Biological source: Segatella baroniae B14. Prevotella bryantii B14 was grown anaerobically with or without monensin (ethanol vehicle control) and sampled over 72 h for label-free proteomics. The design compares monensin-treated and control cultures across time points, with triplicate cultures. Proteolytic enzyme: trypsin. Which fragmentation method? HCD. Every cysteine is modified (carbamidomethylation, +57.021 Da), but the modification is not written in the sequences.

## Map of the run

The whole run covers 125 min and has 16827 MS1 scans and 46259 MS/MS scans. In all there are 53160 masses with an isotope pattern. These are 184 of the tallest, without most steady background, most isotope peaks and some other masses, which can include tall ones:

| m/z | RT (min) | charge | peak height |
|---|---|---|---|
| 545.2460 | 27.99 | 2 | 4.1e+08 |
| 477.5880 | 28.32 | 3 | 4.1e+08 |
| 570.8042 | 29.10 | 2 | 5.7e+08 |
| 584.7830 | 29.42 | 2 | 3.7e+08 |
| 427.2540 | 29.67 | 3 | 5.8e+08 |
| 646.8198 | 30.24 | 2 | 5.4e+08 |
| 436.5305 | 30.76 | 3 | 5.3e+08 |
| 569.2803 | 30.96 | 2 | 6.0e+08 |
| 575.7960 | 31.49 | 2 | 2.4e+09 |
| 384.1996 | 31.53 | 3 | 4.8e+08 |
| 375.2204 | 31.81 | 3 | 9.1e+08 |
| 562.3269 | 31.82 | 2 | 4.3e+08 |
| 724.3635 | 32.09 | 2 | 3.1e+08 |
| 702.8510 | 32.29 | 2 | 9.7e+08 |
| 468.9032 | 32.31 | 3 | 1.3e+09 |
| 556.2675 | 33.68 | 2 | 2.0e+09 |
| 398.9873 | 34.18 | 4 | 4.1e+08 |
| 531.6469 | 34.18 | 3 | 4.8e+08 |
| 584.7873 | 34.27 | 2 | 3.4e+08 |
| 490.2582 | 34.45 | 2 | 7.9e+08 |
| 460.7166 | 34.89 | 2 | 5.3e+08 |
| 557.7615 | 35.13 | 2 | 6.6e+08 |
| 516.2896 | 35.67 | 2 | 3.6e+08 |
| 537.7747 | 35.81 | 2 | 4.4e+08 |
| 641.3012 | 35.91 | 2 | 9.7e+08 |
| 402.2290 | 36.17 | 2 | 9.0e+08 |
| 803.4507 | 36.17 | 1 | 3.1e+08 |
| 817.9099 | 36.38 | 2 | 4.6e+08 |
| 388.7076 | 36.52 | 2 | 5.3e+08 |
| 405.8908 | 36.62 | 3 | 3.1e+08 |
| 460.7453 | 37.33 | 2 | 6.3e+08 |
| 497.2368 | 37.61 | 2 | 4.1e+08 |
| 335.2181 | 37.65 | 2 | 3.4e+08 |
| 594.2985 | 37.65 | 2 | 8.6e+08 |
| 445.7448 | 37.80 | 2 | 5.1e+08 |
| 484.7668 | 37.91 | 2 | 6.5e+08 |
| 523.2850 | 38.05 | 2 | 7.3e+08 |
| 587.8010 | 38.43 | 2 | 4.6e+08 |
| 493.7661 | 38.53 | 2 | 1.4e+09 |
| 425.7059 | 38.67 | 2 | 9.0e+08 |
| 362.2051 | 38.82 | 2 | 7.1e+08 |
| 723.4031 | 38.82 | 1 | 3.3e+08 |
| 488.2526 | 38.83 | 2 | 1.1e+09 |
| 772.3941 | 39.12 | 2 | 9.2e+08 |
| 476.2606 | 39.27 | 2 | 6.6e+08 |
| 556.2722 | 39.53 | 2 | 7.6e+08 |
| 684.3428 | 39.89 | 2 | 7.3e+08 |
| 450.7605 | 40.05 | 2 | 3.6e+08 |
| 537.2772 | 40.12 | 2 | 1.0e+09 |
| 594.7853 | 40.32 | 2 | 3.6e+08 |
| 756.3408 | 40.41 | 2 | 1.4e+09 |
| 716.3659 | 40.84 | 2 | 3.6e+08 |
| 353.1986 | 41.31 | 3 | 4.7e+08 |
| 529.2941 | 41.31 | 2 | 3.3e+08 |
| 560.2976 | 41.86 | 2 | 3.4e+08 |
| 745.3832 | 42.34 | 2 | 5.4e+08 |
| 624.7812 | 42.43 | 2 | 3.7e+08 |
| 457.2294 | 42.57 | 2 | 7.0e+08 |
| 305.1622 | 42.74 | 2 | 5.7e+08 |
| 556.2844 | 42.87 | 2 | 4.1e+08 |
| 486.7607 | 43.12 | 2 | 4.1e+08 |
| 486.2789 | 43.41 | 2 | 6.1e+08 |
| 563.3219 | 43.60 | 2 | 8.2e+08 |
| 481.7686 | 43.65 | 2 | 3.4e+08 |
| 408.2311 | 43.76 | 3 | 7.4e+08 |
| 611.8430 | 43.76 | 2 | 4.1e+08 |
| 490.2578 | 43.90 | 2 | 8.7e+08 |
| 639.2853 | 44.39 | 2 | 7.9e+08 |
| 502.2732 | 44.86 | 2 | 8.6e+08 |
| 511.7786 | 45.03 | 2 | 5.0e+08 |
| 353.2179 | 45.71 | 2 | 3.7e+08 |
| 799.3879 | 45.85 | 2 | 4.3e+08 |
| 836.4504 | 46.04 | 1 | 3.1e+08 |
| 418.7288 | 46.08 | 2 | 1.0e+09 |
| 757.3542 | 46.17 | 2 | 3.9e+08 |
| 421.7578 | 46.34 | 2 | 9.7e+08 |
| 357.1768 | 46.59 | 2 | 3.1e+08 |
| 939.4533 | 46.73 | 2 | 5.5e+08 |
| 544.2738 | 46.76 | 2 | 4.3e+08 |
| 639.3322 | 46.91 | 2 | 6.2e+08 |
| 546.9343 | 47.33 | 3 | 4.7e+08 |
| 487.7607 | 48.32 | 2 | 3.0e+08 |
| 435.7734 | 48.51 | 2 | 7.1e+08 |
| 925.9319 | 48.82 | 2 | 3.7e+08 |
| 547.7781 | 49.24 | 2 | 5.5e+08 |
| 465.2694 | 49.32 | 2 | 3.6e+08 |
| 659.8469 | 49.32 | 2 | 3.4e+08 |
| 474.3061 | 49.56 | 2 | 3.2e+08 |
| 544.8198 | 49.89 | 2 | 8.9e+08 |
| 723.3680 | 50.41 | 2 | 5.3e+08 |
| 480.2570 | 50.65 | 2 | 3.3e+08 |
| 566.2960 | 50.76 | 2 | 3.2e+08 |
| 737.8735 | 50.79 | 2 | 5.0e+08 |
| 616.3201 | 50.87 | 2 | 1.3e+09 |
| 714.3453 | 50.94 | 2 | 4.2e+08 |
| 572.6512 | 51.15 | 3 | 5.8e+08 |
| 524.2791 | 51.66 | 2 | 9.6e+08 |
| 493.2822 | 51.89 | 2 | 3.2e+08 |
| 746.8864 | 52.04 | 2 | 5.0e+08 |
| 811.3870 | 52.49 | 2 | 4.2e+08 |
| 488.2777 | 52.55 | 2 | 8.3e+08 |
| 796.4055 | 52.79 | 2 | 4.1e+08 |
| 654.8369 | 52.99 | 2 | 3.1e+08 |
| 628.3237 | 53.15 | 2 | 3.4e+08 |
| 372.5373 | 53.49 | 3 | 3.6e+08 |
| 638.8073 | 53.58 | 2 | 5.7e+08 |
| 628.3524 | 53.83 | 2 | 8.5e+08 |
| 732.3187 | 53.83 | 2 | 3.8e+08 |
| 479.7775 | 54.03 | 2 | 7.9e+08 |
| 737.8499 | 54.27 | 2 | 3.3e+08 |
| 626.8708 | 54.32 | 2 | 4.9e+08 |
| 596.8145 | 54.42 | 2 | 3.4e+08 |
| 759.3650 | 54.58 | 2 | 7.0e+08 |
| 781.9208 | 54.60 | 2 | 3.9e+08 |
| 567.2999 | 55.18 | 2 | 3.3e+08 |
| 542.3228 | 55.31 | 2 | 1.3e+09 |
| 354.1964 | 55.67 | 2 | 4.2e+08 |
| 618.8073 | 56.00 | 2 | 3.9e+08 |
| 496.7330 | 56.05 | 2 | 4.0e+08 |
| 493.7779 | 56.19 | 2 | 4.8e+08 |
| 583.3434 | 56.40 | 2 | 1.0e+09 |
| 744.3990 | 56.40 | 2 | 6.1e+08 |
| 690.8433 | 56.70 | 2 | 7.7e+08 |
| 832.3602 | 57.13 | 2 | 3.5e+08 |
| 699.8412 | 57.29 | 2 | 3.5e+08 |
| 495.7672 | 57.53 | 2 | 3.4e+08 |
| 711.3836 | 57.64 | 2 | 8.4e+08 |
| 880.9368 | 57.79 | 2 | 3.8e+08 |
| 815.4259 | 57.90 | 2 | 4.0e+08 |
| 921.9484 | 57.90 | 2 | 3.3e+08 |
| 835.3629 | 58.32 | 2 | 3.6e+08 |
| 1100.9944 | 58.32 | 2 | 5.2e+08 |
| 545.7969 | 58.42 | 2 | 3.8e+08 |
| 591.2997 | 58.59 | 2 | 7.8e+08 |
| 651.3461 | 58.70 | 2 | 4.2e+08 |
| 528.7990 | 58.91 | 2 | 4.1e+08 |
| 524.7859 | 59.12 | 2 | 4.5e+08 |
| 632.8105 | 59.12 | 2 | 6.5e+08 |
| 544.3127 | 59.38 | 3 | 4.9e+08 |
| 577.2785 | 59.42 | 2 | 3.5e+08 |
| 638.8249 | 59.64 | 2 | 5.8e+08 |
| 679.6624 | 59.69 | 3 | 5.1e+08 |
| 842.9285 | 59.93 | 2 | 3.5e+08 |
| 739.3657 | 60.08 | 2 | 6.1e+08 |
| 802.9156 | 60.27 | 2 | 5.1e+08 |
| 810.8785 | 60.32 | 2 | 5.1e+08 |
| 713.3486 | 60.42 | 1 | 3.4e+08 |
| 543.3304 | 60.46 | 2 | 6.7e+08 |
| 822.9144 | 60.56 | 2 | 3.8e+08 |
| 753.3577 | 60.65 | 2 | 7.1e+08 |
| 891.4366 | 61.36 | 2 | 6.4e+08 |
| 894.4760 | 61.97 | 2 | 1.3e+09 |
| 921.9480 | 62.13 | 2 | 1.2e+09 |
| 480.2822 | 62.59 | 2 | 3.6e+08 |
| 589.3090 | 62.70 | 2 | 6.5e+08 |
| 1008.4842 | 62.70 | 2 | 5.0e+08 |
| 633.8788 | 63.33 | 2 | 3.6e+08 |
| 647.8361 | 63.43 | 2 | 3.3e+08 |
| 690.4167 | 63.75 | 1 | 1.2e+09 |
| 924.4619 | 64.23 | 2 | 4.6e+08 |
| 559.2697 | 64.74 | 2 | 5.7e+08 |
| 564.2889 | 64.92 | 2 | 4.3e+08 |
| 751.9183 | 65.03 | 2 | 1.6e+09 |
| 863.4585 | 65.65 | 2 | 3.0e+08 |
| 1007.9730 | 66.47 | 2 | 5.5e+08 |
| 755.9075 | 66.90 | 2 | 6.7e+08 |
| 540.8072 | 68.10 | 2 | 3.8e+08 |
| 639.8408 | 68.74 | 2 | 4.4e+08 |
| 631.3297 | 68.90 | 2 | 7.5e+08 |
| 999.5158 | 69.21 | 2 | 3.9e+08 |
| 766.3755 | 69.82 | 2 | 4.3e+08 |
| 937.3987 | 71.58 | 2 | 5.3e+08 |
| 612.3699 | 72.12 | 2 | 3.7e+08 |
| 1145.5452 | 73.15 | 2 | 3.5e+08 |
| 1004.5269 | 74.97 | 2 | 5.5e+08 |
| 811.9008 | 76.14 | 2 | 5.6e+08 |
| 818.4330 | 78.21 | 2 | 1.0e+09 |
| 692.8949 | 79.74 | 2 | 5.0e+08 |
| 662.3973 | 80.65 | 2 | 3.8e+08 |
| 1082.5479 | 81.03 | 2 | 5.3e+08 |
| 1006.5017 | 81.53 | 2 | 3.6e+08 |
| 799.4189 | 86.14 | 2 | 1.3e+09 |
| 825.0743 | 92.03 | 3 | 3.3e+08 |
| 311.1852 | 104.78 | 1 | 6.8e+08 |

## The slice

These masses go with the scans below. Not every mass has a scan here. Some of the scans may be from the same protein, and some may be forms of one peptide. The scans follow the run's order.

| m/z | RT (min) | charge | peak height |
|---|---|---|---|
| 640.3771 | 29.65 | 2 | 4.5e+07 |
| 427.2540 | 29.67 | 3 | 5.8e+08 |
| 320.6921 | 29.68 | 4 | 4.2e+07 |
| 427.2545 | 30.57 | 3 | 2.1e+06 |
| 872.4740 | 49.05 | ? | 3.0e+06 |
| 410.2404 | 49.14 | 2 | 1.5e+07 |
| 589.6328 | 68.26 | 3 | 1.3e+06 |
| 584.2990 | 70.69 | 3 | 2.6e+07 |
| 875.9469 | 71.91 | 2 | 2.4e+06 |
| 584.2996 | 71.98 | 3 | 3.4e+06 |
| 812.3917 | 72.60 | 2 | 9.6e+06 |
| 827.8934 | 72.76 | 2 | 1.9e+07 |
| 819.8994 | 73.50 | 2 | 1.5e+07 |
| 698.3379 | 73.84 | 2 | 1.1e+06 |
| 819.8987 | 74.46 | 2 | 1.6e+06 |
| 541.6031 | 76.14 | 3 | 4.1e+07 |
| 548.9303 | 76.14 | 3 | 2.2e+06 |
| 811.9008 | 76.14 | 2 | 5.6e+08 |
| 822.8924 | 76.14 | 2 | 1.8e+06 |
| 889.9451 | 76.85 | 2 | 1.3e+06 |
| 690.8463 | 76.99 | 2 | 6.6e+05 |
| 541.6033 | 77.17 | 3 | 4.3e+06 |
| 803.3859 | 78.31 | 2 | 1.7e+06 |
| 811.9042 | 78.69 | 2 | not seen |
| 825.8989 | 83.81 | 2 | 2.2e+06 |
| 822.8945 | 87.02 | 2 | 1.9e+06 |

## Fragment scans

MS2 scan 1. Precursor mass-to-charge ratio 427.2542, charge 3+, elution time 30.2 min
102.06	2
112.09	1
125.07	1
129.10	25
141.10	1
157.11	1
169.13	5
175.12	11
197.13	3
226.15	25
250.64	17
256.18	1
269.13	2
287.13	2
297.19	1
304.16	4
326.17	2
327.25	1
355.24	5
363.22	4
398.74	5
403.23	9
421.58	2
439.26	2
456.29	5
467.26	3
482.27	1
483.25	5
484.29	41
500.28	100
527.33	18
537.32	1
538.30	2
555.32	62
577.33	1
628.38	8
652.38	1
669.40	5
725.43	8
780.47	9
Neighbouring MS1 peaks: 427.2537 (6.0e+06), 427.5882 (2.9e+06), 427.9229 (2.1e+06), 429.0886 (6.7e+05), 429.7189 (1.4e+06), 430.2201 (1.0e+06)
Identified fragments: imm. E = 102.06, imm. R-NH3 = 112.09, y1-H2O = 157.11, internal-PV-CO = 169.13, y1 = 175.12, internal-PV = 197.13, internal-PK = 226.15, y4²⁺ = 250.64, b2 = 256.18, y2-NH3 = 287.13, internal-APK = 297.19, y2 = 304.16, internal-PVE = 326.17, a3 = 327.25, b3 = 355.24, y6²⁺ = 363.22, y7²⁺ = 398.74, y3 = 403.23, prec-NH3³⁺ = 421.58, b8²⁺ = 439.26, a4 = 456.29, b4-NH3 = 467.26, y4-H2O = 482.27, y4-NH3 = 483.25, b4 = 484.29, y4 = 500.28, a5 = 527.33, b5-H2O = 537.32, b5-NH3 = 538.30, b5 = 555.32, y5 = 628.38, b6 = 652.38, y6 = 725.43, b7 = 780.47
Assignment: RVVEAPKPVER (high)

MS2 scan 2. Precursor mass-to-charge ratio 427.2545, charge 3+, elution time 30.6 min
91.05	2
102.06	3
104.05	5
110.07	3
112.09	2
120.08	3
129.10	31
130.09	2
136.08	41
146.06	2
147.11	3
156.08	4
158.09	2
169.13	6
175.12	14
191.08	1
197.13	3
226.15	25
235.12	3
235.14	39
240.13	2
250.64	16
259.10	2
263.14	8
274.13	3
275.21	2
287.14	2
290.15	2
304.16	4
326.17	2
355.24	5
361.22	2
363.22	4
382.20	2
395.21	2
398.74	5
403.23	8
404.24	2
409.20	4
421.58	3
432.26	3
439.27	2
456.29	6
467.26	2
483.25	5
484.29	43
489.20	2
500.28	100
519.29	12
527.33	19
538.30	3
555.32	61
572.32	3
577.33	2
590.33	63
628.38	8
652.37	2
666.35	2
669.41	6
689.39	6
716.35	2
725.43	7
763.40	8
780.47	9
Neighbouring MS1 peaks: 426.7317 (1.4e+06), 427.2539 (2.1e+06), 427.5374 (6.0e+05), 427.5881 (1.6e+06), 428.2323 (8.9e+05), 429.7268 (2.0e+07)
The same precursor as scan 1 and at about the same time. Recurring here: scan 1's y2, y3, y4, y4²⁺, y5, y6, y6²⁺ and y7²⁺.
Identified fragments: imm. E = 102.06, imm. R-NH3 = 112.09, b2-NH3²⁺ = 120.08, y1-NH3 = 158.09, internal-PV-CO = 169.13, y1 = 175.12, internal-PV = 197.13, internal-PK = 226.15, y4²⁺ = 250.64, y2-NH3 = 287.14, y2 = 304.16, internal-PVE = 326.17, b3 = 355.24, y6²⁺ = 363.22, y7²⁺ = 398.74, y3 = 403.23, prec-NH3³⁺ = 421.58, b8²⁺ = 439.27, a4 = 456.29, b4-NH3 = 467.26, y4-NH3 = 483.25, b4 = 484.29, y4 = 500.28, a5 = 527.33, b5-NH3 = 538.30, b5 = 555.32, y5 = 628.38, b6 = 652.37, y6 = 725.43, b7 = 780.47
Assignment: RVVEAPKPVER (high)
Probably co-isolated: YVASASVR (2+, m/z 426.73): b2 = 263.14, y3 = 361.22, y4 = 432.26, y5 = 519.29, y6 = 590.33, y7 = 689.39

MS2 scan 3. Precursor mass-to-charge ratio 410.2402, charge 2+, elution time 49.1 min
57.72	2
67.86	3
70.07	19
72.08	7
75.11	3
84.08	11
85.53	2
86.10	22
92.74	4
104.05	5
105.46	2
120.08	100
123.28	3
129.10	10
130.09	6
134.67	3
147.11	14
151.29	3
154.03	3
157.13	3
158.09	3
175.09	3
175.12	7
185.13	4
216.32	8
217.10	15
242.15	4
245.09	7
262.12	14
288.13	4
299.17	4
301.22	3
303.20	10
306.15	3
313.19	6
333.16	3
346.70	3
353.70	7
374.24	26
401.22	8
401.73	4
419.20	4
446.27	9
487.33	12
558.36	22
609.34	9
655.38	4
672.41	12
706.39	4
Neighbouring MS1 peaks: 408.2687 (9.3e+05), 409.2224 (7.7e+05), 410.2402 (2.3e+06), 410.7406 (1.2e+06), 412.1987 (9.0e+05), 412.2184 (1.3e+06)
Identified fragments: imm. V = 72.08, imm. K-NH3 = 84.08, imm. L/I = 86.10, imm. F = 120.08, y1-H2O = 129.10, y1-NH3 = 130.09, y1 = 147.11, internal-AL-CO = 157.13, internal-AL = 185.13, internal-LAG = 242.15, b2-NH3 = 245.09, b2 = 262.12, internal-NAL = 299.17, y3 = 303.20, internal-ALAG = 313.19, b3 = 333.16, y4 = 374.24, y5 = 487.33, y6 = 558.36, y7-NH3 = 655.38, y7 = 672.41
Assignment: FNALAGVK (high)

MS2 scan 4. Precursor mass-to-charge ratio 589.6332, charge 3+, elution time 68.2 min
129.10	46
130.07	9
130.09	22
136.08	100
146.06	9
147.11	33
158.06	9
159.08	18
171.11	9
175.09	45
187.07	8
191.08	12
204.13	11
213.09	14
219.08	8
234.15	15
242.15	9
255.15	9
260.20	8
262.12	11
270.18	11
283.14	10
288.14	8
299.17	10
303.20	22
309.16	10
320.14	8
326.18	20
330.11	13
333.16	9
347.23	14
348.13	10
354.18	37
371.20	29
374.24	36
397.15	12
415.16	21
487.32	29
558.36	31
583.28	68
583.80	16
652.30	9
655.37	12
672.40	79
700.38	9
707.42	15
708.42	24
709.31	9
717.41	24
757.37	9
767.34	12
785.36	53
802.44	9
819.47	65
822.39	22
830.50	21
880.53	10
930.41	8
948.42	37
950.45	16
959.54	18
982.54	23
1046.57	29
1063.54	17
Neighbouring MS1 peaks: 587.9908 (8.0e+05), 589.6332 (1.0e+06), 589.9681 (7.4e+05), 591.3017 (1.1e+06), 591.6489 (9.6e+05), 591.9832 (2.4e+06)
Against scan 3, the neutral mass is about 947.41 Da heavier. Shared peaks include that scan's y1, y3, y4, y5, y6 and y7.
Identified fragments: y1-H2O = 129.10, y1-NH3 = 130.09, imm. Y = 136.08, y1 = 147.11, internal-PD = 213.09, internal-LAG = 242.15, internal-FN = 262.12, b6-H2O²⁺ = 283.14, internal-NAL = 299.17, y3 = 303.20, internal-FNA = 333.16, b4-NH3 = 354.18, b4 = 371.20, y4 = 374.24, internal-PDW[Oxidation] = 415.16, y5 = 487.32, y6 = 558.36, b6 = 583.28, y7-NH3 = 655.37, y7 = 672.40, b7-H2O = 767.34, b7 = 785.36, y8-NH3 = 802.44, y8 = 819.47, b8-H2O = 930.41, b8 = 948.42, y9 = 982.54
Assignment: KAGNPDW[Oxidation]YFNALAGVK (fairly high)

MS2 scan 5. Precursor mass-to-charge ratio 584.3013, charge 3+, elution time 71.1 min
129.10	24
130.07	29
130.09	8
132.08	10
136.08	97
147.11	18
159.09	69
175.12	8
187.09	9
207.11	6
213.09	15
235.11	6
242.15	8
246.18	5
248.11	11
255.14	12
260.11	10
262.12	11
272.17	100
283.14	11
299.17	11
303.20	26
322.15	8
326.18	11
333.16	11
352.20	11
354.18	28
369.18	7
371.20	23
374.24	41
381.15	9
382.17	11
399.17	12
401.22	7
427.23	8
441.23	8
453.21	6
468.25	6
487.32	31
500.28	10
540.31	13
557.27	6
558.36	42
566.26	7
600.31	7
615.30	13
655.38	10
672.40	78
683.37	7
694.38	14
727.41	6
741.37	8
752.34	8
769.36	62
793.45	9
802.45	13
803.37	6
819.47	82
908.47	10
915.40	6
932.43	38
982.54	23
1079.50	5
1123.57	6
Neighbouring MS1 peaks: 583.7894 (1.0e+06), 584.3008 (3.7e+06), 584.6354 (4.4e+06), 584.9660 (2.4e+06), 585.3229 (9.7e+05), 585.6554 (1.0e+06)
Compared with scan 4, this peptide measures about 16.00 Da lighter. Shared peaks include that scan's y1, y3, y4, y5, y6, y7, y8 and y9. Moved by the same mass: that scan's b7 to 769.36, b8 to 932.43.
Identified fragments: y1-H2O = 129.10, y1-NH3 = 130.09, imm. Y = 136.08, y1 = 147.11, imm. W = 159.09, internal-PD = 213.09, internal-LAG = 242.15, y2 = 246.18, internal-FN = 262.12, b6-H2O²⁺ = 283.14, internal-NAL = 299.17, y3 = 303.20, internal-FNA = 333.16, b4-NH3 = 354.18, b4 = 371.20, y4 = 374.24, internal-PDW = 399.17, y5 = 487.32, y6 = 558.36, b6-NH3 = 566.26, y7-NH3 = 655.38, y7 = 672.40, a7 = 741.37, b7-NH3 = 752.34, b7 = 769.36, y8-NH3 = 802.45, y8 = 819.47, b8-NH3 = 915.40, b8 = 932.43, y9 = 982.54, b9 = 1079.50
Assignment: KAGNPDWYFNALAGVK (high)

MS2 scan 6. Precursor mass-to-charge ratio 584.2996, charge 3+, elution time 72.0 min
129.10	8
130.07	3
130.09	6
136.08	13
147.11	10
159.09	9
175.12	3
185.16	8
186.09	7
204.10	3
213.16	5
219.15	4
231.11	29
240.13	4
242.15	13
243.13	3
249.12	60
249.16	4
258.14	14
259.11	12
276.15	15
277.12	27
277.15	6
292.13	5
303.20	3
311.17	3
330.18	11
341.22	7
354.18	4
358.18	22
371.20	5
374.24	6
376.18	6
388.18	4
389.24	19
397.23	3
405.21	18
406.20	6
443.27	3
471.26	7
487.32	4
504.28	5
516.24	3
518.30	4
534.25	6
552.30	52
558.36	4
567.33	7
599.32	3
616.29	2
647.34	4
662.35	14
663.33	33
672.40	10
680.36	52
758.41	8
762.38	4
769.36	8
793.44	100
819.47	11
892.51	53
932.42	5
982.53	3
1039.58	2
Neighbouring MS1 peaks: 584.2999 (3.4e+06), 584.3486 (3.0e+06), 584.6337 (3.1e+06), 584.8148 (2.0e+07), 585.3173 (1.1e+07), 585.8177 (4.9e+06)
Same precursor as scan 5. The peaks in common include that scan's y1, y3, y4, y5, y6, y7, y8 and y9.
Identified fragments: y1-H2O = 129.10, y1-NH3 = 130.09, imm. Y = 136.08, y1 = 147.11, imm. W = 159.09, b3-NH3 = 240.13, y3 = 303.20, b4-NH3 = 354.18, b4 = 371.20, y4 = 374.24, y5 = 487.32, y6 = 558.36, y7 = 672.40, b7 = 769.36, y8 = 819.47, b8 = 932.42, y9 = 982.53
Assignment: KAGNPDWYFNALAGVK (fairly high)
Probably co-isolated: EFVLQYLEK (2+, m/z 584.82): y2 = 276.15, b2 = 277.12, b3 = 376.18, y3 = 389.24, y4 = 552.30, y5 = 680.36, y6 = 793.44, y7 = 892.51, y8 = 1039.58

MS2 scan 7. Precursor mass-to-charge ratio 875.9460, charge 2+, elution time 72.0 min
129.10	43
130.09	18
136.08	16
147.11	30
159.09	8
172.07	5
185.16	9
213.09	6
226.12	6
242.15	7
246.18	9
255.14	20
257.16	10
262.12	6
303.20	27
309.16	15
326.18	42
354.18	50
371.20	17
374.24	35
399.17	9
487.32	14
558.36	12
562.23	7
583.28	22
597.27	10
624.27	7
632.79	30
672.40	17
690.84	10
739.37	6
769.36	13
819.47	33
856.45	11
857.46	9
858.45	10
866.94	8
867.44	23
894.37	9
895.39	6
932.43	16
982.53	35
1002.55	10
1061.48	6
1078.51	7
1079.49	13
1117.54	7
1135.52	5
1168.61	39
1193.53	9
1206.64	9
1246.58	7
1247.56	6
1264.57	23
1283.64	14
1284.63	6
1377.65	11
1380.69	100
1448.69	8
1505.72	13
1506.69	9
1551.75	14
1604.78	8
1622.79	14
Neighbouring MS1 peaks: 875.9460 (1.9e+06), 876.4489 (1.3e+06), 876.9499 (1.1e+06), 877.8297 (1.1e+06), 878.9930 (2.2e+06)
The same neutral mass as scan 6, at another charge and at about the same time. Recurring here: scan 6's y1, y3, y4, y5, y6, y7, y8 and y9.
Identified fragments: y1-H2O = 129.10, y1-NH3 = 130.09, imm. Y = 136.08, y1 = 147.11, imm. W = 159.09, internal-GN = 172.07, internal-PD = 213.09, internal-LAG = 242.15, y2 = 246.18, b3 = 257.16, internal-FN = 262.12, y3 = 303.20, b4-NH3 = 354.18, b4 = 371.20, y4 = 374.24, internal-PDW = 399.17, y5 = 487.32, y6 = 558.36, internal-PDWY = 562.23, b6 = 583.28, b10²⁺ = 597.27, b11²⁺ = 632.79, y7 = 672.40, y12²⁺ = 690.84, y13-NH3²⁺ = 739.37, b7 = 769.36, y8 = 819.47, prec-H2O²⁺ = 866.94, prec-NH3²⁺ = 867.44, b8 = 932.43, y9 = 982.53, b9-H2O = 1061.48, b9 = 1079.49, y10 = 1168.61, b10 = 1193.53, b11 = 1264.57, y11 = 1283.64, b12 = 1377.65, y12 = 1380.69, b13 = 1448.69, b14 = 1505.72, y14 = 1551.75, b15 = 1604.78, y15 = 1622.79
Assignment: KAGNPDWYFNALAGVK (high)

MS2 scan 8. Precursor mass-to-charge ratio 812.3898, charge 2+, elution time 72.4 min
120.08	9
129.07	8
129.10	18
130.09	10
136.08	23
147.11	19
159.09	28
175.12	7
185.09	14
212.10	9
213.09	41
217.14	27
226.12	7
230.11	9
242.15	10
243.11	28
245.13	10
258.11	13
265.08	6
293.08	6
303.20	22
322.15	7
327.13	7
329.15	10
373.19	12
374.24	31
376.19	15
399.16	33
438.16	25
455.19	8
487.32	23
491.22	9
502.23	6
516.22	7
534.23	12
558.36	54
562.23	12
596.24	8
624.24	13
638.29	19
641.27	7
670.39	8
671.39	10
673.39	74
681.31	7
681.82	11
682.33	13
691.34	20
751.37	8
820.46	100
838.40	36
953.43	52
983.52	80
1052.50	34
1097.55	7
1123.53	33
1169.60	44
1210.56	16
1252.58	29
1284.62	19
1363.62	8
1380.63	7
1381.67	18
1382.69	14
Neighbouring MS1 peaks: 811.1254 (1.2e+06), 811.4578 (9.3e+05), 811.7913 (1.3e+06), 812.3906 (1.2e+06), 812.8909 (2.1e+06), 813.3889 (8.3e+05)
Relative to scan 6, this peptide measures about 127.11 Da lighter. The peaks in common include that scan's y1, y3, y4, y5 and y6.
Identified fragments: imm. F = 120.08, b2 = 129.07, y1-H2O = 129.10, y1-NH3 = 130.09, imm. Y = 136.08, y1 = 147.11, imm. W = 159.09, internal-PD-CO = 185.09, internal-NP = 212.10, internal-PD = 213.09, internal-LAG = 242.15, b3 = 243.11, y3 = 303.20, b4-H2O = 322.15, internal-NPD = 327.13, y4 = 374.24, internal-PDW = 399.16, b5-NH3 = 438.16, b5 = 455.19, y5 = 487.32, y6 = 558.36, internal-PDWY = 562.23, b6-NH3 = 624.24, b6 = 641.27, y7 = 673.39, y12²⁺ = 691.34, y8 = 820.46, y9 = 983.52, y10 = 1169.60, y11 = 1284.62, y12 = 1381.67
Assignment: AGNPDWYFN[Deamidated]ALAGVK (high)

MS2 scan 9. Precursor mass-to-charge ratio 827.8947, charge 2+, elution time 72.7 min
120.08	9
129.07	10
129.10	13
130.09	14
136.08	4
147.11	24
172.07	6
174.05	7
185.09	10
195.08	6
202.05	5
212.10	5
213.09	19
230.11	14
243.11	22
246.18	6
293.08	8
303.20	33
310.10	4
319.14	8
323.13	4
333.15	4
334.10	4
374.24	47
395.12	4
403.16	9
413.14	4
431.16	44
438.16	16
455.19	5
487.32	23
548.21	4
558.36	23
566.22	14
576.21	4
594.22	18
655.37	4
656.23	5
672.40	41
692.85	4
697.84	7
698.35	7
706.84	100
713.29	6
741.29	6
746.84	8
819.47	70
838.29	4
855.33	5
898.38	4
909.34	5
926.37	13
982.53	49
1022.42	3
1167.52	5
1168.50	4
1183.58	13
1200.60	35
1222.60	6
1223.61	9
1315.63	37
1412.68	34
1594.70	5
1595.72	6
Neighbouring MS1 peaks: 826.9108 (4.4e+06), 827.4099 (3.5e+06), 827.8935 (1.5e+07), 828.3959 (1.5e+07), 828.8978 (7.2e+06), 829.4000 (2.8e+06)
Compared with scan 8, this peptide measures about 31.01 Da heavier. The peaks in common include scan 8's b2, b3, b5, y1, y3, y4, y5 and y6. Shifted by that mass, divided by the ion's charge: scan 8's y10 to 1200.60, y11 to 1315.63, y12 to 1412.68, y12²⁺ to 706.84.
Identified fragments: imm. F = 120.08, b2 = 129.07, y1-H2O = 129.10, y1-NH3 = 130.09, imm. Y = 136.08, y1 = 147.11, internal-GN = 172.07, internal-PD-CO = 185.09, internal-NP = 212.10, internal-PD = 213.09, b3 = 243.11, y2 = 246.18, y3 = 303.20, b4-NH3 = 323.13, internal-FNA = 333.15, internal-DW[Dioxidation] = 334.10, y4 = 374.24, internal-PDW[Dioxidation] = 431.16, b5-NH3 = 438.16, b5 = 455.19, y5 = 487.32, y6 = 558.36, internal-PDW[Dioxidation]Y = 594.22, y7-NH3 = 655.37, b6-NH3 = 656.23, y7 = 672.40, y12-H2O²⁺ = 697.84, y12²⁺ = 706.84, internal-PDW[Dioxidation]YF = 741.29, y8 = 819.47, internal-PDW[Dioxidation]YFN = 855.33, y9 = 982.53, y10-NH3 = 1183.58, y10 = 1200.60, y11 = 1315.63, y12 = 1412.68
Assignment: AGNPDW[Dioxidation]YFNALAGVK (fairly high)

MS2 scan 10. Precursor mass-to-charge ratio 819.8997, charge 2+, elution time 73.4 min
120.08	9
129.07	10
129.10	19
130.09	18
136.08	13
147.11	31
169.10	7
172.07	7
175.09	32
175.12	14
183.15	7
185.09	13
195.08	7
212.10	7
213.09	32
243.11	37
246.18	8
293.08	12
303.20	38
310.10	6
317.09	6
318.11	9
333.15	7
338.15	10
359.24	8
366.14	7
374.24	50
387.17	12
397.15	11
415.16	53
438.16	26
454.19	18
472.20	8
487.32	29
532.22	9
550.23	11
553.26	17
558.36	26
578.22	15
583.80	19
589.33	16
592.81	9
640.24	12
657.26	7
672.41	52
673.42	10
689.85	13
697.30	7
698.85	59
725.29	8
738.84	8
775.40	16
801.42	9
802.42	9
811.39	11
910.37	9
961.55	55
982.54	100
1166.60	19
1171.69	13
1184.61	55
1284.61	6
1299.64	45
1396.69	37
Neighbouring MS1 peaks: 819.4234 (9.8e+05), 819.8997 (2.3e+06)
Compared with scan 4, this peptide measures about 128.09 Da lighter. Shared peaks include that scan's y1, y3, y4, y5, y6, y7 and y9. Shifted by that mass: that scan's b4 to 243.11 (b3 here), b7 to 657.26 (b6 here).
Identified fragments: imm. F = 120.08, b2 = 129.07, y1-H2O = 129.10, y1-NH3 = 130.09, imm. Y = 136.08, y1 = 147.11, internal-GN = 172.07, internal-PD-CO = 185.09, internal-NP = 212.10, internal-PD = 213.09, b3 = 243.11, y2 = 246.18, y3 = 303.20, internal-DW[Oxidation] = 318.11, internal-FNA = 333.15, internal-W[Oxidation]Y-CO = 338.15, internal-W[Oxidation]Y = 366.14, y4 = 374.24, internal-PDW[Oxidation] = 415.16, b5-NH3 = 438.16, y5 = 487.32, y6 = 558.36, internal-PDW[Oxidation]Y = 578.22, y10²⁺ = 592.81, b6-NH3 = 640.24, b6 = 657.26, y7 = 672.41, y12-H2O²⁺ = 689.85, y12²⁺ = 698.85, internal-PDW[Oxidation]YF = 725.29, prec-NH3²⁺ = 811.39, y9 = 982.54, y10 = 1184.61, y11 = 1299.64, y12 = 1396.69
Assignment: AGNPDW[Oxidation]YFNALAGVK (fairly high)

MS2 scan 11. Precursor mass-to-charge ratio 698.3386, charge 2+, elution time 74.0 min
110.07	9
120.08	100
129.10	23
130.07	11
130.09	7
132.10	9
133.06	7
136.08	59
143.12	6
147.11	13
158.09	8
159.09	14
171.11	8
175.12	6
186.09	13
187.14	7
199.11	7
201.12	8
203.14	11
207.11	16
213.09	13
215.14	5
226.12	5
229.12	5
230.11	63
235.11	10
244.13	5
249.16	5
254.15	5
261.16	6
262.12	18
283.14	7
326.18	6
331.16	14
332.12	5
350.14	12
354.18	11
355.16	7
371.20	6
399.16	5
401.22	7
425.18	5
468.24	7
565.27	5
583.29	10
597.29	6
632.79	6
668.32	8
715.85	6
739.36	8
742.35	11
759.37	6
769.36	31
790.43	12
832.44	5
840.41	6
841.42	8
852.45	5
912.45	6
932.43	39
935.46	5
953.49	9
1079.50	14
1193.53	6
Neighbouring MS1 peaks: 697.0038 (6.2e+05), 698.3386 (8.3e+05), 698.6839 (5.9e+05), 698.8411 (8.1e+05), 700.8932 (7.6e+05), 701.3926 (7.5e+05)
Relative to scan 6, this peptide measures about 355.21 Da lighter. Shared peaks include that scan's b4, b7 and b8.
Identified fragments: imm. F = 120.08, y1 = 132.10, imm. Y = 136.08, internal-NA-CO = 158.09, imm. W = 159.09, internal-NA = 186.09, y2 = 203.14, internal-PD = 213.09, internal-FN = 262.12, b6-H2O²⁺ = 283.14, b4-NH3 = 354.18, b4 = 371.20, internal-PDW = 399.16, internal-YFN = 425.18, b6-H2O = 565.27, b6 = 583.29, b11²⁺ = 632.79, b7 = 769.36, b8 = 932.43, b9 = 1079.50, b10 = 1193.53
Assignment: KAGNPDWYFNAL (high)

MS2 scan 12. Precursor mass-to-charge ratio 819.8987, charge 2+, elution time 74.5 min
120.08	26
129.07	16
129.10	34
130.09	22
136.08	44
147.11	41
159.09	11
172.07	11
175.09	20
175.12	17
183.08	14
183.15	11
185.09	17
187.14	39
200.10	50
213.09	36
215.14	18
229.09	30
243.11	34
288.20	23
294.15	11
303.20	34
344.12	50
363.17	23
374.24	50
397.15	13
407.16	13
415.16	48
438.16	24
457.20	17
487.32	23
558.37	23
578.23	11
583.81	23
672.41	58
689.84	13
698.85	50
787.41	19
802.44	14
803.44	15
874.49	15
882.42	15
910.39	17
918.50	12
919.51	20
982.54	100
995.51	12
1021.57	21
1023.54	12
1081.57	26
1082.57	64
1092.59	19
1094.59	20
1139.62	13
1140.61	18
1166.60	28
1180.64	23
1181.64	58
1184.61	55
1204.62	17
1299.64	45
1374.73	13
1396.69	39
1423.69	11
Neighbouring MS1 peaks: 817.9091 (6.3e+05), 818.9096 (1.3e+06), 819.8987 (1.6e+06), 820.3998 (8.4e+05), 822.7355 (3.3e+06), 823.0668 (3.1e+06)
Same precursor as scan 10. Recurring here: that scan's y5, y6, y7, y9, y10, y11, y12 and y12²⁺.
Identified fragments: imm. F = 120.08, b2 = 129.07, y1-H2O = 129.10, y1-NH3 = 130.09, imm. Y = 136.08, y1 = 147.11, imm. W = 159.09, internal-GN = 172.07, internal-PD-CO = 185.09, internal-PD = 213.09, b3 = 243.11, y3 = 303.20, y4 = 374.24, internal-PDW[Oxidation] = 415.16, b5-NH3 = 438.16, y5 = 487.32, y6 = 558.37, internal-PDW[Oxidation]Y = 578.23, y7 = 672.41, y12-H2O²⁺ = 689.84, y12²⁺ = 698.85, y9 = 982.54, y10 = 1184.61, y11 = 1299.64, y12 = 1396.69
Assignment: AGNPDW[Oxidation]YFNALAGVK (fairly high)

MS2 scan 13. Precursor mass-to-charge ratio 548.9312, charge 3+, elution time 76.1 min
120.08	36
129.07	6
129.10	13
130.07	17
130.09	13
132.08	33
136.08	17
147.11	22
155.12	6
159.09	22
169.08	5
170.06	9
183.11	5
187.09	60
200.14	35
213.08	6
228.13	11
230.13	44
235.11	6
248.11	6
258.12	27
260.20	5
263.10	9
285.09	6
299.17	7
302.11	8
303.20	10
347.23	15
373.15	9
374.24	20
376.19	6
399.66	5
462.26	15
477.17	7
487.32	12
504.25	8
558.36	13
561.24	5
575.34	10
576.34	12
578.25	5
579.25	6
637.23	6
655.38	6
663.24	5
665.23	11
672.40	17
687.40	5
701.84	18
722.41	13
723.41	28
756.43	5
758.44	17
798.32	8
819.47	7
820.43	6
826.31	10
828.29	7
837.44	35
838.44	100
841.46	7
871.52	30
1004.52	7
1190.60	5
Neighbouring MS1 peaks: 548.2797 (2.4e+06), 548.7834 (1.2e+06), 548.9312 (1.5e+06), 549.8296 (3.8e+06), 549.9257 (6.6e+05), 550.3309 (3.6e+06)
Relative to scan 10, this peptide measures about 5.99 Da heavier. The peaks in common include that scan's b2, y1, y3, y4, y5, y6 and y7. Moved by the same mass, divided by the ion's charge: scan 10's y12²⁺ to 701.84.
Identified fragments: imm. F = 120.08, b2 = 129.07, y1-H2O = 129.10, y1-NH3 = 130.09, imm. Y = 136.08, y1 = 147.11, imm. W = 159.09, internal-AGV = 228.13, internal-NAL = 299.17, y3 = 303.20, y4 = 374.24, b5 = 477.17, y5 = 487.32, y6 = 558.36, y7-NH3 = 655.38, y7 = 672.40, y12²⁺ = 701.84, a7 = 798.32, y8 = 819.47, b7 = 826.31
Assignment: AGNPDWYFNALAGVK with a sodium ion in place of a proton (+21.982 Da); the site is not settled (fairly high)

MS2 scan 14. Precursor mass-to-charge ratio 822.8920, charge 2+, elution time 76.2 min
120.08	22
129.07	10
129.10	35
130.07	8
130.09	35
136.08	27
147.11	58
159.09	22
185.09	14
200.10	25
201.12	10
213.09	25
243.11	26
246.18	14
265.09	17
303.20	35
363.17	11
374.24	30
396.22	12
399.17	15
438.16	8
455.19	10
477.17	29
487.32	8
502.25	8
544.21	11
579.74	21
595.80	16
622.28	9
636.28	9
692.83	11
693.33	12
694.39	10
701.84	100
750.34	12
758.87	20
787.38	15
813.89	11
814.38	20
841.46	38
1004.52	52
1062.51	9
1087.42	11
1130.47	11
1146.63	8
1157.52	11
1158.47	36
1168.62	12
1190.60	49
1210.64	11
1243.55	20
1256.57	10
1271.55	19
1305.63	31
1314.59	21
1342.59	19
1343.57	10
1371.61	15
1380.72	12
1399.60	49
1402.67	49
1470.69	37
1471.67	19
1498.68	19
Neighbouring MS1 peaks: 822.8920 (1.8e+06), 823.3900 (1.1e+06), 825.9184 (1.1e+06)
Same neutral mass and time as scan 13, whose b2, b5, y3, y4, y5 and y12²⁺ recur. So it is probably the same peptide, although on its own this scan gives no match.
Identified fragments: no ion series assigned
Assignment: unknown

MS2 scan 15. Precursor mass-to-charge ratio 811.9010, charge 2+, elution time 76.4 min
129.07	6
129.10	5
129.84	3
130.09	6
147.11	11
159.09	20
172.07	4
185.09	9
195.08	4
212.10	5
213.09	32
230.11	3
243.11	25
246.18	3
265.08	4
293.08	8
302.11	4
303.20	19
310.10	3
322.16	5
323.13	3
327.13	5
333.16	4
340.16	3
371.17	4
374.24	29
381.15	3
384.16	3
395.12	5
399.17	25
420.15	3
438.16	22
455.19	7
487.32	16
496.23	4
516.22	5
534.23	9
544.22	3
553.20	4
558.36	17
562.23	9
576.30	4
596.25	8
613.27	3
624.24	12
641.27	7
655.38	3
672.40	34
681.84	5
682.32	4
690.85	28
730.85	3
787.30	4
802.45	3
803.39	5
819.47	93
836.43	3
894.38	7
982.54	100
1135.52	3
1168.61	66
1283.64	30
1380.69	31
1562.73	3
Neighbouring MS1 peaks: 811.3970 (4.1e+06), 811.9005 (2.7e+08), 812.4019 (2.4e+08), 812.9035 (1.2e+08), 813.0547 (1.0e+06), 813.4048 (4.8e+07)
Compared with scan 8, the neutral mass is about 0.98 Da lighter. Shared peaks include scan 8's b3, b5, b6, y1, y3, y4, y5 and y6. Moved by the same mass: scan 8's y7 to 672.40, y8 to 819.47, y9 to 982.54, y10 to 1168.61, y11 to 1283.64.
Identified fragments: b2 = 129.07, y1-H2O = 129.10, y1-NH3 = 130.09, y1 = 147.11, imm. W = 159.09, internal-GN = 172.07, internal-PD-CO = 185.09, internal-NP = 212.10, internal-PD = 213.09, b3 = 243.11, y2 = 246.18, internal-DW = 302.11, y3 = 303.20, b4-NH3 = 323.13, internal-NPD = 327.13, internal-FNA = 333.16, b4 = 340.16, y4 = 374.24, internal-PDW = 399.17, b5-NH3 = 438.16, b5 = 455.19, y5 = 487.32, y6 = 558.36, internal-PDWY = 562.23, y10-NH3²⁺ = 576.30, a6 = 613.27, b6-NH3 = 624.24, b6 = 641.27, y7-NH3 = 655.38, y7 = 672.40, y12-H2O²⁺ = 681.84, y12²⁺ = 690.85, b7-NH3 = 787.30, y8-NH3 = 802.45, prec-NH3²⁺ = 803.39, y8 = 819.47, y9 = 982.54, y10 = 1168.61, y11 = 1283.64, y12 = 1380.69
Assignment: AGNPDWYFNALAGVK (high)

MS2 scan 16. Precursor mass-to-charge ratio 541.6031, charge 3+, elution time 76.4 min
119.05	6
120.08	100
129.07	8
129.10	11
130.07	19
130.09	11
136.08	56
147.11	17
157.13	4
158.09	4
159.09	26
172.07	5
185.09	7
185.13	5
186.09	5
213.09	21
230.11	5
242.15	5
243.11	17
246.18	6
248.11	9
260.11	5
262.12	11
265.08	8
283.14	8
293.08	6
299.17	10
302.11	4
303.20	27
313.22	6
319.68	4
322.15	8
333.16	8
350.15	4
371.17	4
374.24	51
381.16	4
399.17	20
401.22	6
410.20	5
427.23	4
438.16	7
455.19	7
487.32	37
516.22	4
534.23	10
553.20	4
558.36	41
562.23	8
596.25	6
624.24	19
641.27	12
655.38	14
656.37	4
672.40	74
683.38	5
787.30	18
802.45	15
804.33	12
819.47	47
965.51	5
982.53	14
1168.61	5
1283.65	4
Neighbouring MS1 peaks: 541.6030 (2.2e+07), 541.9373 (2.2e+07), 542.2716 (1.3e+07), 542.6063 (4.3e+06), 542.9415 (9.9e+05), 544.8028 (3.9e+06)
The same neutral mass as scan 15, in a different charge state and at about the same time. Recurring here: that scan's y4, y5, y6, y7, y8, y9, y10 and y11.
Identified fragments: imm. F = 120.08, b2 = 129.07, y1-H2O = 129.10, y1-NH3 = 130.09, imm. Y = 136.08, y1 = 147.11, internal-AL-CO = 157.13, internal-NA-CO = 158.09, imm. W = 159.09, internal-GN = 172.07, internal-PD-CO = 185.09, internal-AL = 185.13, internal-NA = 186.09, internal-PD = 213.09, internal-LAG = 242.15, b3 = 243.11, y2 = 246.18, internal-FN = 262.12, internal-NAL = 299.17, internal-DW = 302.11, y3 = 303.20, b4-H2O = 322.15, internal-FNA = 333.16, internal-WY = 350.15, y4 = 374.24, internal-PDW = 399.17, b5-NH3 = 438.16, b5 = 455.19, y5 = 487.32, y6 = 558.36, internal-PDWY = 562.23, b6-NH3 = 624.24, b6 = 641.27, y7-NH3 = 655.38, y7 = 672.40, b7-NH3 = 787.30, y8-NH3 = 802.45, b7 = 804.33, y8 = 819.47, y9-NH3 = 965.51, y9 = 982.53, y10 = 1168.61, y11 = 1283.65
Assignment: AGNPDWYFNALAGVK (high)

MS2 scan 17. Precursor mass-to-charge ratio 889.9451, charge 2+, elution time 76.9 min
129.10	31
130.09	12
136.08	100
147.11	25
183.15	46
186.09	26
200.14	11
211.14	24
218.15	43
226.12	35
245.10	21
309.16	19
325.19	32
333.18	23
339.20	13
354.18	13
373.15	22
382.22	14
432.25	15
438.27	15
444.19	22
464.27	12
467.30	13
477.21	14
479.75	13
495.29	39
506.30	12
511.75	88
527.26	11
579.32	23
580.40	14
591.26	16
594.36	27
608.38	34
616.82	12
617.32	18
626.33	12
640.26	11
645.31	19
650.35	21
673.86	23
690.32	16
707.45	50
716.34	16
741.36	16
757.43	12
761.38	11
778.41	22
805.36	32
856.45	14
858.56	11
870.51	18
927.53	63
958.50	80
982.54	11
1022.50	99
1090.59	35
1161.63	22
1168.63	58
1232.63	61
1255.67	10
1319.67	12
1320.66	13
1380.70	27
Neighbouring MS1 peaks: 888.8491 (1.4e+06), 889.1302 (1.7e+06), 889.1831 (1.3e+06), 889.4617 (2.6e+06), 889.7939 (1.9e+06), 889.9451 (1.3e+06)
Identified fragments: no ion series assigned
Assignment: no peptide assigned

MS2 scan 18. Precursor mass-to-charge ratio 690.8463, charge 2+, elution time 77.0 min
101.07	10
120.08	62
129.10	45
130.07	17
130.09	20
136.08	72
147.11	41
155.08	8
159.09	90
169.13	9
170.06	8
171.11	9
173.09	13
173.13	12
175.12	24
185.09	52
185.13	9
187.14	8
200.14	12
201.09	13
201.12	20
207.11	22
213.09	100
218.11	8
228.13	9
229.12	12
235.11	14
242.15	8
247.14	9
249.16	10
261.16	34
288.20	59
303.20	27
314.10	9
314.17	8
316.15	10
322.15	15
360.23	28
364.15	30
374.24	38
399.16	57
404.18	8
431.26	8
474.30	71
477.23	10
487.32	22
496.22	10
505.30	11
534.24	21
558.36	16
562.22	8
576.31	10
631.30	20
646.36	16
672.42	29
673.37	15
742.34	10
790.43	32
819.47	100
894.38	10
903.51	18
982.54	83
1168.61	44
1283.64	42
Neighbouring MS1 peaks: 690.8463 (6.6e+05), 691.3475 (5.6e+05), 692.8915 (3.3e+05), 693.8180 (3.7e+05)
Relative to scan 15, the neutral mass is about 242.11 Da lighter. The peaks in common include scan 15's y3, y4, y5, y6, y8, y9, y10 and y11. Shifted by that mass: scan 15's b6 to 399.16 (b3 here).
Identified fragments: imm. F = 120.08, y1-H2O = 129.10, y1-NH3 = 130.09, imm. Y = 136.08, y1 = 147.11, imm. W = 159.09, a2 = 185.09, internal-AL = 185.13, b2 = 213.09, internal-AGV = 228.13, internal-LAG = 242.15, y3 = 303.20, y4 = 374.24, b3 = 399.16, y5 = 487.32, internal-YFNA = 496.22, a4 = 534.24, y6 = 558.36, b4 = 562.22, y8 = 819.47, b7 = 894.38, y9 = 982.54, y10 = 1168.61, y11 = 1283.64
Assignment: PDWYFNALAGVK (high)

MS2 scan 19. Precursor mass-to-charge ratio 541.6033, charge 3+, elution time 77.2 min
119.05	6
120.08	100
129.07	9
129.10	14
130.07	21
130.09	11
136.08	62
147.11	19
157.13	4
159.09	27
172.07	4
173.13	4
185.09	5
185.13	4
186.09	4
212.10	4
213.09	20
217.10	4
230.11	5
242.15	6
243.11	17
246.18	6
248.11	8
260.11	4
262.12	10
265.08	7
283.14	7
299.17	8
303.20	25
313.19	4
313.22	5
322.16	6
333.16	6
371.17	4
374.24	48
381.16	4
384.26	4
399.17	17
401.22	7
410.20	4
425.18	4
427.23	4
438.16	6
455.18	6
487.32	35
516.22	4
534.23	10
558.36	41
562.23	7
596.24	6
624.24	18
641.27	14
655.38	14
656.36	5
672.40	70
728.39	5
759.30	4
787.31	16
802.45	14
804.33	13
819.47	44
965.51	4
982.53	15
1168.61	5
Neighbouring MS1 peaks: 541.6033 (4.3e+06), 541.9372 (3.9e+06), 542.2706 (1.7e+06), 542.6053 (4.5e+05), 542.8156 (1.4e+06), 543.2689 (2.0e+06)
The same precursor as scan 16. Shared peaks include that scan's y3, y4, y5, y6, y7, y8, y9 and y10.
Identified fragments: imm. F = 120.08, b2 = 129.07, y1-H2O = 129.10, y1-NH3 = 130.09, imm. Y = 136.08, y1 = 147.11, internal-AL-CO = 157.13, imm. W = 159.09, internal-GN = 172.07, internal-PD-CO = 185.09, internal-AL = 185.13, internal-NA = 186.09, internal-NP = 212.10, internal-PD = 213.09, internal-LAG = 242.15, b3 = 243.11, y2 = 246.18, internal-FN = 262.12, internal-NAL = 299.17, y3 = 303.20, internal-ALAG = 313.19, internal-FNA = 333.16, y4 = 374.24, internal-PDW = 399.17, internal-YFN = 425.18, b5-NH3 = 438.16, b5 = 455.18, y5 = 487.32, y6 = 558.36, internal-PDWY = 562.23, b6-NH3 = 624.24, b6 = 641.27, y7-NH3 = 655.38, y7 = 672.40, b7-NH3 = 787.31, y8-NH3 = 802.45, b7 = 804.33, y8 = 819.47, y9-NH3 = 965.51, y9 = 982.53, y10 = 1168.61
Assignment: AGNPDWYFNALAGVK (high)

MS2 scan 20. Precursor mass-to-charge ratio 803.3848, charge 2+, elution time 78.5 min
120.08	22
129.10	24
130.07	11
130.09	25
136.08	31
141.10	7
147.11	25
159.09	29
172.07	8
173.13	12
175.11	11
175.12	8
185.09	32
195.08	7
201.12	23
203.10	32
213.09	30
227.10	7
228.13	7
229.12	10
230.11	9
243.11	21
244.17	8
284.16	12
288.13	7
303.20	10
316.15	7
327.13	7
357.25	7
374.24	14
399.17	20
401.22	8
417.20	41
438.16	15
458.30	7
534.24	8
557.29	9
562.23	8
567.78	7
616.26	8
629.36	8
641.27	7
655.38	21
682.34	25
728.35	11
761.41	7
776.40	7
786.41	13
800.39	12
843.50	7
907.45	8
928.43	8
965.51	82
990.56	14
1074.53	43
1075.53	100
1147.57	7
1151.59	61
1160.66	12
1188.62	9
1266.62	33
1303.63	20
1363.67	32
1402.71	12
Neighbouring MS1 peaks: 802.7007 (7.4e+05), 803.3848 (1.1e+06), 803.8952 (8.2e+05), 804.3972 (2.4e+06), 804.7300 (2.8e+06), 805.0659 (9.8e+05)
Compared with scan 15, this peptide measures about 17.03 Da lighter. The peaks in common include scan 15's b3, b6, y1, y3 and y4. Shifted by that mass: that scan's y7 to 655.38, y9 to 965.51, y10 to 1151.59, y11 to 1266.62, y12 to 1363.67.
Identified fragments: imm. F = 120.08, y1-H2O = 129.10, y1-NH3 = 130.09, imm. Y = 136.08, y1 = 147.11, imm. W = 159.09, internal-AGV = 228.13, b3 = 243.11, y3 = 303.20, internal-NPD = 327.13, y4 = 374.24, internal-PDW = 399.17, b5-NH3 = 438.16, internal-PDWY = 562.23, y10-NH3²⁺ = 567.78, b6 = 641.27, y7 = 655.38, y12²⁺ = 682.34, y9 = 965.51, y10 = 1151.59, y11 = 1266.62, y12 = 1363.67
Assignment: AGNPDWYFN[Ammonia-loss]ALAGVK (medium)

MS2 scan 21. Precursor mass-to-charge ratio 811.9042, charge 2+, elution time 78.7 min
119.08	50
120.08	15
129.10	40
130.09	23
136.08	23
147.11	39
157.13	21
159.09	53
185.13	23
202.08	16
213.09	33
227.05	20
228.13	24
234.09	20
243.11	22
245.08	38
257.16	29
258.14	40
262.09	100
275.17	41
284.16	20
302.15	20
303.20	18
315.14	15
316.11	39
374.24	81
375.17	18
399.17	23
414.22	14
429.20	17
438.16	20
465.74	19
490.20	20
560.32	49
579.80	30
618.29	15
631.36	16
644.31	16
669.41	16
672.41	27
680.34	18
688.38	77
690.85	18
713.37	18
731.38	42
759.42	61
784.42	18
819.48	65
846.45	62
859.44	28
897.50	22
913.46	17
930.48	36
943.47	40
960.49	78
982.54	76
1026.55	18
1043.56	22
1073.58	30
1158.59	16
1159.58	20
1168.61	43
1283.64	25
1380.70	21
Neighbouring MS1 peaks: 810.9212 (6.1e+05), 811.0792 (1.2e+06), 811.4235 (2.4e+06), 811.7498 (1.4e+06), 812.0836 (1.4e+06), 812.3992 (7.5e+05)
Same neutral mass as scan 19, at another charge, but 2 min later. Shared peaks include that scan's b3, y1, y3, y4, y8, y9 and y10.
Identified fragments: imm. F = 120.08, y1-H2O = 129.10, y1-NH3 = 130.09, imm. Y = 136.08, y1 = 147.11, imm. W = 159.09, internal-AGV = 228.13, b3 = 243.11, y3 = 303.20, y4 = 374.24, internal-PDW = 399.17, b5-NH3 = 438.16, y12²⁺ = 690.85, y8 = 819.48, y9 = 982.54, y10 = 1168.61, y11 = 1283.64, y12 = 1380.70
Assignment: AGNPDWYFNALAGVK (high)
Probably co-isolated: TCIDKIQALDEALNSAGAWVQK (3+, m/z 811.08): b2 = 262.09, y2 = 275.17, b3 = 375.17, b4 = 490.20, y4 = 560.32, b5 = 618.29, y5 = 631.36, y6 = 688.38, b6 = 731.38, y7 = 759.42, y8 = 846.45, b7 = 859.44, b8 = 930.48, y9 = 960.49, b9 = 1043.56, y10 = 1073.58, b10 = 1158.59

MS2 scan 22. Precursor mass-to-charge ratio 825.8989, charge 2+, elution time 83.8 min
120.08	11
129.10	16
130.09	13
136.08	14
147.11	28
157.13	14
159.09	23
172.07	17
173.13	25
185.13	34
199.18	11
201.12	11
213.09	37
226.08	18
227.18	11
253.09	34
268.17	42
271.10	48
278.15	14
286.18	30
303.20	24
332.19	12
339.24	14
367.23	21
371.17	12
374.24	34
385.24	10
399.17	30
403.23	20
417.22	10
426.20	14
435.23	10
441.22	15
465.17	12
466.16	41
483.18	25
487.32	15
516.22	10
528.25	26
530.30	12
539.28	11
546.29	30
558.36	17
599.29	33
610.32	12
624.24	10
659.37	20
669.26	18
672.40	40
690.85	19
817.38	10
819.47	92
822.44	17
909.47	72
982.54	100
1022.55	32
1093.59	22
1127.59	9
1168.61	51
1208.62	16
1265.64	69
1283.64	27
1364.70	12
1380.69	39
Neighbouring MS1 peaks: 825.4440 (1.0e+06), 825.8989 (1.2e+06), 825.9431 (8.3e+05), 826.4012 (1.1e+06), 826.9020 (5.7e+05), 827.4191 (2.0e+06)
Relative to scan 21, the neutral mass is about 27.99 Da heavier. The peaks in common include scan 21's y3, y4, y8, y9, y10, y11, y12 and y12²⁺. Moved by the same mass: scan 21's b3 to 271.10.
Identified fragments: imm. F = 120.08, y1-H2O = 129.10, y1-NH3 = 130.09, imm. Y = 136.08, y1 = 147.11, internal-AL-CO = 157.13, imm. W = 159.09, internal-GN = 172.07, internal-AL = 185.13, internal-PD = 213.09, b3-H2O = 253.09, b3 = 271.10, y3-NH3 = 286.18, y3 = 303.20, y4 = 374.24, internal-PDW = 399.17, b5-H2O = 465.17, b5-NH3 = 466.16, b5 = 483.18, y5 = 487.32, y6 = 558.36, b6 = 669.26, y7 = 672.40, y12²⁺ = 690.85, prec-NH3²⁺ = 817.38, y8 = 819.47, y9 = 982.54, y10 = 1168.61, y11-H2O = 1265.64, y11 = 1283.64, y12 = 1380.69
Assignment: [Formyl]-AGNPDWYFNALAGVK (medium)

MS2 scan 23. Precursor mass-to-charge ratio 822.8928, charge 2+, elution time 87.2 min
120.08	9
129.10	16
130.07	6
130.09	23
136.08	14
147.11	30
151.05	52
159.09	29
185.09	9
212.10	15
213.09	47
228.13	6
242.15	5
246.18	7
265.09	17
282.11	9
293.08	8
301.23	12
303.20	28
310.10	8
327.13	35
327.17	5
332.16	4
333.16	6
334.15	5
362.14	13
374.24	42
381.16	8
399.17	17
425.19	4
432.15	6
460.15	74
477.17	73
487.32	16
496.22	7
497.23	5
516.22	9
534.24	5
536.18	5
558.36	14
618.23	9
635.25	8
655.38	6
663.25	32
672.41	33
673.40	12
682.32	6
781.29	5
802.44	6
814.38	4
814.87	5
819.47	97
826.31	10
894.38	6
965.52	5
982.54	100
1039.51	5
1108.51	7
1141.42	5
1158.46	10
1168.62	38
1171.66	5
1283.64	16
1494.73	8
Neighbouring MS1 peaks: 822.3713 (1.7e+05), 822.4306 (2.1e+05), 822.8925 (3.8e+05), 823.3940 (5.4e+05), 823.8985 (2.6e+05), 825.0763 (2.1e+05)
Identified fragments: no ion series assigned
Assignment: unassigned

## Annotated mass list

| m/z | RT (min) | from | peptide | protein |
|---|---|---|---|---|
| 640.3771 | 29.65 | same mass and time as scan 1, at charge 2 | RVVEAPKPVER | Major outer membrane protein OmpA (D8DWD3) |
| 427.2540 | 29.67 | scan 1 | RVVEAPKPVER | Major outer membrane protein OmpA (D8DWD3) |
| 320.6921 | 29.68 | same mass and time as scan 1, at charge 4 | RVVEAPKPVER | Major outer membrane protein OmpA (D8DWD3) |
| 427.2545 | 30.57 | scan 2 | RVVEAPKPVER | Major outer membrane protein OmpA (D8DWD3) |
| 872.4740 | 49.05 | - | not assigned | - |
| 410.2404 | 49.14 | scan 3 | FNALAGVK | Major outer membrane protein OmpA (D8DWD3) |
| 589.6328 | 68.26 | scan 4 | KAGNPDW[Oxidation]YFNALAGVK | Major outer membrane protein OmpA (D8DWD3) |
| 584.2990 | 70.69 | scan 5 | KAGNPDWYFNALAGVK | Major outer membrane protein OmpA (D8DWD3) |
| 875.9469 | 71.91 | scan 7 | KAGNPDWYFNALAGVK | Major outer membrane protein OmpA (D8DWD3) |
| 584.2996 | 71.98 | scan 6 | KAGNPDWYFNALAGVK | Major outer membrane protein OmpA (D8DWD3) |
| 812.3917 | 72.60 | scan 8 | AGNPDWYFN[Deamidated]ALAGVK | Major outer membrane protein OmpA (D8DWD3) |
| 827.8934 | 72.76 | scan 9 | AGNPDW[Dioxidation]YFNALAGVK | Major outer membrane protein OmpA (D8DWD3) |
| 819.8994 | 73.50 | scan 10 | AGNPDW[Oxidation]YFNALAGVK | Major outer membrane protein OmpA (D8DWD3) |
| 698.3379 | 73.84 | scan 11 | KAGNPDWYFNAL | Major outer membrane protein OmpA (D8DWD3) |
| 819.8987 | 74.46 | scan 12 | AGNPDW[Oxidation]YFNALAGVK | Major outer membrane protein OmpA (D8DWD3) |
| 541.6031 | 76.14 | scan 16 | AGNPDWYFNALAGVK | Major outer membrane protein OmpA (D8DWD3) |
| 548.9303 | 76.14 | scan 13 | AGNPDWYFNALAGVK, carrying a sodium ion in place of a proton (+21.982 Da) at an undetermined site | Major outer membrane protein OmpA (D8DWD3) |
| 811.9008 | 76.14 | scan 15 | AGNPDWYFNALAGVK | Major outer membrane protein OmpA (D8DWD3) |
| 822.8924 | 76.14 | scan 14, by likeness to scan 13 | AGNPDWYFNALAGVK with a sodium ion in place of a proton (+21.982 Da); the site is not settled | Major outer membrane protein OmpA (D8DWD3) |
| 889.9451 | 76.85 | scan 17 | not assigned | - |
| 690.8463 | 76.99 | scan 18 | PDWYFNALAGVK | Major outer membrane protein OmpA (D8DWD3) |
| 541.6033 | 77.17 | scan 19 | AGNPDWYFNALAGVK | Major outer membrane protein OmpA (D8DWD3) |
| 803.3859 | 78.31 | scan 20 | AGNPDWYFN[Ammonia-loss]ALAGVK (uncertain) | Major outer membrane protein OmpA (D8DWD3), if the peptide is right |
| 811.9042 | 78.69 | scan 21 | AGNPDWYFNALAGVK | Major outer membrane protein OmpA (D8DWD3) |
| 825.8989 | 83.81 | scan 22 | [Formyl]-AGNPDWYFNALAGVK (uncertain) | Major outer membrane protein OmpA (D8DWD3), if the peptide is right |
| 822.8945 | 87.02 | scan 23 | not assigned | - |

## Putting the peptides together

- Scans 1, 2, 3, 4, 5, 6, 7, 8, 9, 10, 11, 12, 13, 15, 16, 18, 19 and 21: 6 peptides of Major outer membrane protein OmpA (PBR_1963, D8DWD3, Segatella baroniae). These scans cover residues 211-226 and 236-246 of its 373 residues. Scans 20 and 22 may belong here too.